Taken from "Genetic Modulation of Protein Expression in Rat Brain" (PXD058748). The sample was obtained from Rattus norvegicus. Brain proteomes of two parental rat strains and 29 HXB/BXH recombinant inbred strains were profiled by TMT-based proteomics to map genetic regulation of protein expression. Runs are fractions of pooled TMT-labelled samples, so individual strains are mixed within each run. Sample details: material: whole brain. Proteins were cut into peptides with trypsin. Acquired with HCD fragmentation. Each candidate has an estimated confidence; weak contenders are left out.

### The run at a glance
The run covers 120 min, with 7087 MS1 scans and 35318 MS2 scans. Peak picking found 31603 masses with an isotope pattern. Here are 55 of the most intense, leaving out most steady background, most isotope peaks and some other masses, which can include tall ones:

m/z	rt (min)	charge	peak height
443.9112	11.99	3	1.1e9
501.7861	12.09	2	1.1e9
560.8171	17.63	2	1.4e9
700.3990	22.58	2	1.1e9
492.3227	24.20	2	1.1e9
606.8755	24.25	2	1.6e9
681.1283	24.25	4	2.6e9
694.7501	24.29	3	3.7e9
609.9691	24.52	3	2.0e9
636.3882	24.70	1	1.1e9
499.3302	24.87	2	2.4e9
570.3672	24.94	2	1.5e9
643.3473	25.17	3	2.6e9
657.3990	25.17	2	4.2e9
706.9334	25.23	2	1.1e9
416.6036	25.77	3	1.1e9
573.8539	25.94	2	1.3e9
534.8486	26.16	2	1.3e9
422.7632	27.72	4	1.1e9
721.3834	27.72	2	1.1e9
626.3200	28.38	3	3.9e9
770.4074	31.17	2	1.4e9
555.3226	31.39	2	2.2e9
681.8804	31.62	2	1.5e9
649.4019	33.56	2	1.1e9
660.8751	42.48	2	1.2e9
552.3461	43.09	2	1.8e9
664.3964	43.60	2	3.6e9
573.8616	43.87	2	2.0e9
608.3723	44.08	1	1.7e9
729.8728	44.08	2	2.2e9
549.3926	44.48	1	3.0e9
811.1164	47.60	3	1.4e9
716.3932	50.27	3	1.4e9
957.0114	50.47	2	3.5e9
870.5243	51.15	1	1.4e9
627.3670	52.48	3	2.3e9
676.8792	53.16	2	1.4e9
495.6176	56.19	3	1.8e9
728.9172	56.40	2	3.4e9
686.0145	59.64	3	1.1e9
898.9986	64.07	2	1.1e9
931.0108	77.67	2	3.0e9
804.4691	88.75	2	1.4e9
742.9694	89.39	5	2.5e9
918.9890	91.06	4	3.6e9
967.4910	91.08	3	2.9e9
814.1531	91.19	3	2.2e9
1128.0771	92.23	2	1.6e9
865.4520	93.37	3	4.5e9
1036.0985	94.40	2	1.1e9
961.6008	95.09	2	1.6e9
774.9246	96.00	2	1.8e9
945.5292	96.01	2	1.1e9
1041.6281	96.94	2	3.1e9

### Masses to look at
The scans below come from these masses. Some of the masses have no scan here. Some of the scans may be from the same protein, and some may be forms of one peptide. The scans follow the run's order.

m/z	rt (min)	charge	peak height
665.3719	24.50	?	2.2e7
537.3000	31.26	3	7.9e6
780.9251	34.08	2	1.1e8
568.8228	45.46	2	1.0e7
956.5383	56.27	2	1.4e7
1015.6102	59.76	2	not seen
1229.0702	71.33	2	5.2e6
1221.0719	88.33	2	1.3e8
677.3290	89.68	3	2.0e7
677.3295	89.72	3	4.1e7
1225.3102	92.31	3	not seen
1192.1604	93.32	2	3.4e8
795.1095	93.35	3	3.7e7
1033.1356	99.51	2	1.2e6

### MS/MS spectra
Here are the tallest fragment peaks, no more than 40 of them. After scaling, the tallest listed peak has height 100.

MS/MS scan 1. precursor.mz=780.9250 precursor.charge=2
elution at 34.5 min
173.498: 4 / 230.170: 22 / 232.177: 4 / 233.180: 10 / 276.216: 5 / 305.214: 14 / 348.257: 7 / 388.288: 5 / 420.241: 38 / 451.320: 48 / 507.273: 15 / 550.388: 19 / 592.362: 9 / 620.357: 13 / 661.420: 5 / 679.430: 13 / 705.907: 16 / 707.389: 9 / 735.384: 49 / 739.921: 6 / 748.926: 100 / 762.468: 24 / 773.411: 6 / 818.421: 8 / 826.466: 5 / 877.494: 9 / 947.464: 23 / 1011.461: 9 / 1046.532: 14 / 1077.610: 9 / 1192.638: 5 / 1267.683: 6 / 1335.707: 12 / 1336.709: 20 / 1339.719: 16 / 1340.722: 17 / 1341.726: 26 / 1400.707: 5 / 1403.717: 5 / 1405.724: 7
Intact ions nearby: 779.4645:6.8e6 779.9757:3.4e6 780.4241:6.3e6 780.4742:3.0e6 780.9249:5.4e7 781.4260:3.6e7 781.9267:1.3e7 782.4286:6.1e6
Shortlist:
- [TMTpro]-DSLDM[Oxidation]EVK[TMTpro] - almost certain
Protein: Endophilin-A1 (Sh3gl2, O35179)
Assigned peaks:
305.214,intact tag
420.241,b1
451.320,y1
507.273,b2
550.388,y2
592.362,a3
620.357,b3
661.420,y3-H2O
679.430,y3
707.389,a4
735.384,b4
748.926,precursor-CH4SO++
762.468,y4-CH4SO
818.421,b5-CH4SO
826.466,y4
877.494,y5-CH4SO
947.464,b6-CH4SO
1011.461,b6
1046.532,b7-CH4SO
1077.610,y7-CH4SO

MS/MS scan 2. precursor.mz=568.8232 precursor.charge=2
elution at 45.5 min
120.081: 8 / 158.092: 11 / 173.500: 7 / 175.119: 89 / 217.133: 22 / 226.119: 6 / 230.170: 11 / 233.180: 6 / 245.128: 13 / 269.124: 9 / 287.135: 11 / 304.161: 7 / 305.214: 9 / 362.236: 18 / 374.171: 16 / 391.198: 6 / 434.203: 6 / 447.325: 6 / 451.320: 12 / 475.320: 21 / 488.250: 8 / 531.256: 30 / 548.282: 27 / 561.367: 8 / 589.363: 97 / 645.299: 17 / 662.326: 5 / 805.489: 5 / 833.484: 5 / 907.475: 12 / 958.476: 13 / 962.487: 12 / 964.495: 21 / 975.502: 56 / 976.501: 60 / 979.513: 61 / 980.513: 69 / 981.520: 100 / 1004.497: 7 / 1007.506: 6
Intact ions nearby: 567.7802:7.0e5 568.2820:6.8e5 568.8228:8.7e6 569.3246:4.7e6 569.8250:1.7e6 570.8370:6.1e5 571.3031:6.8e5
Shortlist:
- [TMTpro]-GLNPFER - highly likely
Protein: Glutamate receptor ionotropic, delta-2 (Grid2, Q63226)
Assigned peaks:
120.081,F immonium
158.092,y1-NH3
175.119,y1
217.133,PF-CO internal
245.128,PF internal
287.135,y2-NH3
304.161,y2
305.214,intact tag
362.236,b1
374.171,PFE internal
434.203,y3-NH3
447.325,a2
475.320,b2
531.256,y4-NH3
548.282,y4
561.367,a3
589.363,b3
645.299,y5-NH3
662.326,y5
805.489,a5
833.484,b5

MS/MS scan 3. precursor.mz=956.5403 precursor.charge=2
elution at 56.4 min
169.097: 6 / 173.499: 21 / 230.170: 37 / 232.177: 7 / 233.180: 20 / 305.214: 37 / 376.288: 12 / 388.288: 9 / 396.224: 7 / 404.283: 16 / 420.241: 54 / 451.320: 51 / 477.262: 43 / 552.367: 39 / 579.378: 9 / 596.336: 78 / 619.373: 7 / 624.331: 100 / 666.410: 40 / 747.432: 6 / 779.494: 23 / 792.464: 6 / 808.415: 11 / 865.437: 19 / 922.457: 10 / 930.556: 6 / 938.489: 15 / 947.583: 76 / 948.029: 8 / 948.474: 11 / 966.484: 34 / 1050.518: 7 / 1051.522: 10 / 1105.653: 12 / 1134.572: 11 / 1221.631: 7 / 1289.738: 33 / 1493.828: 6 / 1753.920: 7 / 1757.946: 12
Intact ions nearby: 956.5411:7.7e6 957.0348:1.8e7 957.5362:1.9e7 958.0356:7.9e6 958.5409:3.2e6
Shortlist:
- [TMTpro]-VSQQGMDVALQK[TMTpro] - highly likely
Protein: Glutamate receptor ionotropic, delta-2 (Grid2, Q63226)
Assigned peaks:
305.214,intact tag
376.288,a1
404.283,b1
451.320,y1
579.378,y2
619.373,b3
747.432,b4
948.029,precursor-NH3++
1050.518,b7
Probably co-isolated: [TMTpro]-DGFPSGTPALNTK[TMTpro], charge 2, m/z 957.03; its peaks: b2 477.262, y2 552.367, b3 624.331, y3 666.410, y4 779.494, b5 808.415, b6 865.437, y6 947.583, b7 966.484, y8 1105.653, b9 1134.572, y10 1289.738, y12 1493.828

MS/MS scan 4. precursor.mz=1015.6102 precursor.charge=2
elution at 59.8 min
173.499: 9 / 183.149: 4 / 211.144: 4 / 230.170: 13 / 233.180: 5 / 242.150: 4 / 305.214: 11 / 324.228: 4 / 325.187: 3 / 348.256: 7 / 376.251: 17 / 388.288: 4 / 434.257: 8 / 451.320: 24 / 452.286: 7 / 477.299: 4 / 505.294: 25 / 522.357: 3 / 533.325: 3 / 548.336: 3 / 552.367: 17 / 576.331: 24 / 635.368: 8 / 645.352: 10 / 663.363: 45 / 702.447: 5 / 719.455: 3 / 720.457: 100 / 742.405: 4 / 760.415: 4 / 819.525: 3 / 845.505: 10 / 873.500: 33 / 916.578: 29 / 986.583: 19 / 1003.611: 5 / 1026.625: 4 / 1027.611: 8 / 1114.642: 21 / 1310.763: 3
Shortlist:
- [TMTpro]-AEASPIIQPVPATK[TMTpro] - almost certain
Protein: Ubiquitin carboxyl-terminal hydrolase 8 (Usp8, D3ZN39)
Assigned peaks:
183.149,PI-CO internal
211.144,PI internal
242.150,IQ internal
305.214,intact tag
324.228,PII internal
325.187,QPV internal
348.256,a1
376.251,b1
451.320,y1
452.286,PIIQ internal
477.299,a2
505.294,b2
548.336,a3
552.367,y2
576.331,b3
635.368,a4
645.352,b4-H2O
663.363,b4
702.447,y4-H2O
720.457,y4
742.405,b5-H2O
760.415,b5
819.525,y5
845.505,a6
873.500,b6
916.578,y6
986.583,b7
1026.625,y7-H2O
1027.611,y7-NH3
1114.642,b8
1310.763,b10

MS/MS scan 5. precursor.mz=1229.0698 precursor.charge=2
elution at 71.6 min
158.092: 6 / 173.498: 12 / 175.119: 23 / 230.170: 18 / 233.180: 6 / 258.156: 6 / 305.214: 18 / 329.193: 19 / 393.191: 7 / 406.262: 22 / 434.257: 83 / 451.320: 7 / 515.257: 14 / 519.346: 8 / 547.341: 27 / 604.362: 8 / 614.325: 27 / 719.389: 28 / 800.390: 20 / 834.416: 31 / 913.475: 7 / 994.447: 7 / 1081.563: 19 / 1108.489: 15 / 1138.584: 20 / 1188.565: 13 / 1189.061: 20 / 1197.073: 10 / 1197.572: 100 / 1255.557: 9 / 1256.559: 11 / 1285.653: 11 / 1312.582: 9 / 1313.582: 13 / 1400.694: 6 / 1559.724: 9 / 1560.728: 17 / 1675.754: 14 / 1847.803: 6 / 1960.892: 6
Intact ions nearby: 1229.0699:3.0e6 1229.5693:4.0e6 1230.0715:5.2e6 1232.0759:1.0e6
Shortlist:
- [TMTpro]-ELGDDC[Carbamidomethyl]NFGPALGEVGEAM[Oxidation]R - almost certain
Protein: Endophilin-A1 (Sh3gl2, O35179)
Assigned peaks:
158.092,y1-NH3
175.119,y1
258.156,y2-CH4SO
305.214,intact tag
329.193,y3-CH4SO
393.191,y3
406.262,a1
434.257,b1
515.257,y5-CH4SO
519.346,a2
547.341,b2
604.362,b3
614.325,y6-CH4SO
719.389,b4
800.390,y8-CH4SO
834.416,b5
913.475,y9-CH4SO
994.447,b6
1081.563,y11-CH4SO
1108.489,b7
1138.584,y12-CH4SO
1197.073,precursor-CH4SO++
1255.557,b8
1256.559,b8 isotope
1285.653,y13-CH4SO
1312.582,b9
1313.582,b9 isotope
1559.724,y15-CH4SO

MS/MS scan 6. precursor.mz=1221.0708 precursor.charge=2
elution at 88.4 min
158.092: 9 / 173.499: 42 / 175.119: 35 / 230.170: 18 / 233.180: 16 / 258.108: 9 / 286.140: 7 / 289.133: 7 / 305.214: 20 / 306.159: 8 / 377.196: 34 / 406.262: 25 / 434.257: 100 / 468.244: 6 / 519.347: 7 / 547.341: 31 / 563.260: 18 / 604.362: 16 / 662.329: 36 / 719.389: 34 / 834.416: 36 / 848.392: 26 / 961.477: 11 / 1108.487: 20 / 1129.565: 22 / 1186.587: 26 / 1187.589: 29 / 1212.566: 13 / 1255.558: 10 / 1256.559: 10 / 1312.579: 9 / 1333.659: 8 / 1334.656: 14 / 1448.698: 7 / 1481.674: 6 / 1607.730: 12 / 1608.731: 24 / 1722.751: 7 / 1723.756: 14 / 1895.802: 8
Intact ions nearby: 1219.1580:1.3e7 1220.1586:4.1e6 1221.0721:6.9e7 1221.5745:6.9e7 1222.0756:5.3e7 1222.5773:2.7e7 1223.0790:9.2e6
Against scan 5, this peptide measures about 16.00 Da lighter. Shared peaks include that scan's b2, b3, b4, b5, b7, b8, b9 and y1. Shifted by that mass: scan 5's y3 to 377.196.
Shortlist:
- [TMTpro]-ELGDDC[Carbamidomethyl]NFGPALGEVGEAMR - almost certain
Protein: Endophilin-A1 (Sh3gl2, O35179)
Assigned peaks:
158.092,y1-NH3
175.119,y1
258.108,GEA internal
286.140,LGD internal
289.133,y2-NH3
305.214,intact tag
306.159,y2
377.196,y3
406.262,a1
434.257,b1
468.244,PALGE internal
519.347,a2
547.341,b2
563.260,y5
604.362,b3
662.329,y6
719.389,b4
834.416,b5
848.392,y8
961.477,y9
1108.487,b7
1129.565,y11
1186.587,y12
1187.589,y12 isotope
1212.566,precursor-NH3++
1255.558,b8
1256.559,b8 isotope
1312.579,b9
1333.659,y13
1607.730,y15
1722.751,y16
1723.756,y16 isotope

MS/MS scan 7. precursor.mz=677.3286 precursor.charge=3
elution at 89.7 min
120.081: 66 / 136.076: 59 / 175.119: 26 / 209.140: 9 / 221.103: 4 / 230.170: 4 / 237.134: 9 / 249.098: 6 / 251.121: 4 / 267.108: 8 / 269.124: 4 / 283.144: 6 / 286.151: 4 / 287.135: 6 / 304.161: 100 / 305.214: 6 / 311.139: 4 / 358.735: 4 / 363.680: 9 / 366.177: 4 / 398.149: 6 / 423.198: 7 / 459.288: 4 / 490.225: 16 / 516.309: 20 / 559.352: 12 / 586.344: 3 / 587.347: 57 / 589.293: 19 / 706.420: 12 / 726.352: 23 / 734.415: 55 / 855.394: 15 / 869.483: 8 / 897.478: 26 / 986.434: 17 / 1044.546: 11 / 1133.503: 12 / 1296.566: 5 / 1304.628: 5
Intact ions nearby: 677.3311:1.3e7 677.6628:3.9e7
Shortlist:
- [TMTpro]-PGGAFYFMEHVADER - highly likely
Assigned peaks:
120.081,F immonium
136.076,Y immonium
175.119,y1
209.140,HV-CO internal
237.134,HV internal
249.098,EH-H2O internal
267.108,EH internal
283.144,FY-CO internal
286.151,y2-H2O
287.135,y2-NH3
304.161,y2
305.214,intact tag
311.139,FY internal
363.680,y6++
366.177,EHV internal
398.149,MEH internal
423.198,HVAD internal
459.288,b2
490.225,y4
516.309,b3
559.352,a4
587.347,b4
589.293,y5
706.420,a5
726.352,y6
734.415,b5
855.394,y7
869.483,a6
897.478,b6
986.434,y8
1044.546,b7
1133.503,y9
1296.566,y10
1304.628,b9

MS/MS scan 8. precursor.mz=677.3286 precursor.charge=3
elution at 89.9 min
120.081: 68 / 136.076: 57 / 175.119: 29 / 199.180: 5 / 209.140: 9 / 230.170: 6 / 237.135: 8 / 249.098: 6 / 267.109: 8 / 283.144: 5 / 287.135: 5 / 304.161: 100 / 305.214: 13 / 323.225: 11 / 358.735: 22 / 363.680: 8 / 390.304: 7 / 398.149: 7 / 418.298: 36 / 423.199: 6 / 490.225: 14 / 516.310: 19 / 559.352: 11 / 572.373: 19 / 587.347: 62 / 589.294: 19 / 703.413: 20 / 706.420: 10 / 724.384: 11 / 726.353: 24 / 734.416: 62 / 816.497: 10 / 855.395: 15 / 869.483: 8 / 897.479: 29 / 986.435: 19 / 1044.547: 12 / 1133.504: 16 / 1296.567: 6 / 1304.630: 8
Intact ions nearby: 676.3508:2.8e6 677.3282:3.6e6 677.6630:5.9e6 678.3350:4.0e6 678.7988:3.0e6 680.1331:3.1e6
The same precursor as scan 7 and at about the same time. Shared peaks include scan 7's y4, y5, y6, y6++, y7, y8, y9 and y10.
Shortlist:
- [TMTpro]-PGGAFYFMEHVADER - highly likely
Assigned peaks:
120.081,F immonium
136.076,Y immonium
175.119,y1
209.140,HV-CO internal
237.135,HV internal
249.098,EH-H2O internal
267.109,EH internal
287.135,y2-NH3
304.161,y2
305.214,intact tag
363.680,y6++
398.149,MEH internal
423.199,HVAD internal
490.225,y4
516.310,b3
559.352,a4
587.347,b4
589.294,y5
706.420,a5
726.353,y6
734.416,b5
855.395,y7
869.483,a6
897.479,b6
986.435,y8
1044.547,b7
1133.504,y9
1296.567,y10
1304.630,b9

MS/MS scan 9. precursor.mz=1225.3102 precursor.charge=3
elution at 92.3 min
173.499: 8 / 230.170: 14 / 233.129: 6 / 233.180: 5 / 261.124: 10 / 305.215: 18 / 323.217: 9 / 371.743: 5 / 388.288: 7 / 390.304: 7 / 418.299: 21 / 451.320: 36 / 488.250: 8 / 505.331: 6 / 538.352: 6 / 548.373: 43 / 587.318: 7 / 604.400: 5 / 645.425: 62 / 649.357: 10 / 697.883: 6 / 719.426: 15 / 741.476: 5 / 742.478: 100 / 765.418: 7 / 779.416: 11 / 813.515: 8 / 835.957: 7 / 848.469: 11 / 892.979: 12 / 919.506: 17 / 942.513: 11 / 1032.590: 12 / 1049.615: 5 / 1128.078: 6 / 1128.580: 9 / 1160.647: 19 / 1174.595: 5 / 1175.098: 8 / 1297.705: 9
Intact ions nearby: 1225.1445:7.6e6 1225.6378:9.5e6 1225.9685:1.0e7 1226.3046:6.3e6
Shortlist:
- [TMTpro]-ISVDEALQHPYINVWYDPSEAEAPPPK[TMTpro] - almost certain
Protein: Mitogen-activated protein kinase 8 (Mapk8, P49185)
Assigned peaks:
233.129,PY-CO internal
261.124,PY internal
305.215,intact tag
323.217,y3++
371.743,y4++
390.304,a1
418.299,b1
451.320,y1
488.250,PYIN internal
505.331,b2
548.373,y2
587.318,PYINV internal
604.400,b3
645.425,y3
649.357,b9++
697.883,b10++
719.426,b4
742.478,y4
779.416,b11++
813.515,y5
835.957,b12++
848.469,b5
892.979,b13++
919.506,b6
942.513,b14++
1032.590,b7
1160.647,b8
1174.595,b17++
1175.098,b17++ isotope
1297.705,b9

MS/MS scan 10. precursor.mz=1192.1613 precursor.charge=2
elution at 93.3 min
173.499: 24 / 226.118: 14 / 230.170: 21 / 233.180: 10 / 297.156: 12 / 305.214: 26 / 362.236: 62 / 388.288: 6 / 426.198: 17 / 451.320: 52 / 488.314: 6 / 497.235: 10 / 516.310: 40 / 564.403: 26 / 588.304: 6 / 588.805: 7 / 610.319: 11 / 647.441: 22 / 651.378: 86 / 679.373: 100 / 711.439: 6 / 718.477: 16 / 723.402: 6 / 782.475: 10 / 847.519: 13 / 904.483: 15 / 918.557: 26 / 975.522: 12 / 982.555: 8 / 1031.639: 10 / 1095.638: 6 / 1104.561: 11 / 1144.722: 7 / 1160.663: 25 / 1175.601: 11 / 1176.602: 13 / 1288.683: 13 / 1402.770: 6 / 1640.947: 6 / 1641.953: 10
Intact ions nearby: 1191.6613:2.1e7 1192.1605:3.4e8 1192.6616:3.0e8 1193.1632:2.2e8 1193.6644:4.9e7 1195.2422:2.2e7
Shortlist:
- [TMTpro]-GPGYPQAEALLAEAM[Oxidation]LK[TMTpro] - almost certain
Protein: Endophilin-A1 (Sh3gl2, O35179)
Assigned peaks:
226.118,PQ internal
297.156,PQA internal
305.214,intact tag
362.236,b1
426.198,PQAE internal
451.320,y1
488.314,a3
497.235,PQAEA internal
516.310,b3
564.403,y2
610.319,PQAEAL internal
647.441,y3-CH4SO
651.378,a4
679.373,b4
711.439,y3
718.477,y4-CH4SO
782.475,y4
847.519,y5-CH4SO
904.483,b6
918.557,y6-CH4SO
975.522,b7
982.555,y6
1031.639,y7-CH4SO
1095.638,y7
1104.561,b8
1144.722,y8-CH4SO
1175.601,b9
1176.602,b9 isotope
1288.683,b10
1640.947,y13-CH4SO
1641.953,y13-CH4SO isotope

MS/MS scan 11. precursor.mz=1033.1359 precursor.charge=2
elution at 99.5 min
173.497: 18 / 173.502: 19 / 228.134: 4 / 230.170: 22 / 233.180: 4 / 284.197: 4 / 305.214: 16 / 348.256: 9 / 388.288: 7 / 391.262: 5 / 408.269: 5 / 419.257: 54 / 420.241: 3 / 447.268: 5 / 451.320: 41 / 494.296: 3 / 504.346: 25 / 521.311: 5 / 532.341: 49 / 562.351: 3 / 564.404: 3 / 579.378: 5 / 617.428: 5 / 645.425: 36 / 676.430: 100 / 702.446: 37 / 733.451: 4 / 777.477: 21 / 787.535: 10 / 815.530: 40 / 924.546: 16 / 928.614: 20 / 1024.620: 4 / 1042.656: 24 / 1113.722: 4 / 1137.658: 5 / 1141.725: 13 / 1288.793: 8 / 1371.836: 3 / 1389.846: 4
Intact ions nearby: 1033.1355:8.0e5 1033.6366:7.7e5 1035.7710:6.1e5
Shortlist:
- [TMTpro]-NIIGLLNVFTPQK[TMTpro] - almost certain
Protein: Mitogen-activated protein kinase 8 (Mapk8, P49185)
Assigned peaks:
228.134,LN internal
284.197,IIG internal
305.214,intact tag
391.262,a1
419.257,b1
451.320,y1
504.346,a2
532.341,b2
562.351,y2-NH3
579.378,y2
617.428,a3
645.425,b3
676.430,y3
702.446,b4
777.477,y4
787.535,a5
815.530,b5
924.546,y5
928.614,b6
1024.620,precursor-NH3++
1042.656,b7
1137.658,y7
1141.725,b8
1288.793,b9
1371.836,b10-H2O
1389.846,b10

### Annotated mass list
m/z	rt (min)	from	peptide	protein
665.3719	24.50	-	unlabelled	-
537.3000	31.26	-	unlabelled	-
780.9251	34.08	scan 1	[TMTpro]-DSLDM[Oxidation]EVK[TMTpro]	Sh3gl2
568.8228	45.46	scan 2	[TMTpro]-GLNPFER	Grid2
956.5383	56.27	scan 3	[TMTpro]-VSQQGMDVALQK[TMTpro]	Grid2
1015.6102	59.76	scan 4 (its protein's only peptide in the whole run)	[TMTpro]-AEASPIIQPVPATK[TMTpro]	Usp8 (rests on one peptide)
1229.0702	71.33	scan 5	[TMTpro]-ELGDDC[Carbamidomethyl]NFGPALGEVGEAM[Oxidation]R	Sh3gl2
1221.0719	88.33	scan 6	[TMTpro]-ELGDDC[Carbamidomethyl]NFGPALGEVGEAMR	Sh3gl2
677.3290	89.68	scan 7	[TMTpro]-PGGAFYFMEHVADER	-
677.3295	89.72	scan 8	[TMTpro]-PGGAFYFMEHVADER	-
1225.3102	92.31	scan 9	[TMTpro]-ISVDEALQHPYINVWYDPSEAEAPPPK[TMTpro]	Mapk8
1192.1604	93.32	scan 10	[TMTpro]-GPGYPQAEALLAEAM[Oxidation]LK[TMTpro]	Sh3gl2
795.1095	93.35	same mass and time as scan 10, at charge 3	[TMTpro]-GPGYPQAEALLAEAM[Oxidation]LK[TMTpro]	Sh3gl2
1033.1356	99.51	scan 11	[TMTpro]-NIIGLLNVFTPQK[TMTpro]	Mapk8

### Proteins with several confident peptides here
- Scans 1, 5, 6 and 10: 3 peptides of Endophilin-A1 (Sh3gl2, O35179). These scans cover residues 83-99, 103-122 and 129-136 of its 352 residues.
- Scans 2 and 3: 2 peptides of Glutamate receptor ionotropic, delta-2 (Grid2, Q63226). These scans cover residues 188-199 and 695-701 of its 1007 residues.
- Scans 9 and 11: 2 peptides of Mitogen-activated protein kinase 8 (Mapk8, P49185). These scans cover residues 84-96 and 310-336 of its 411 residues.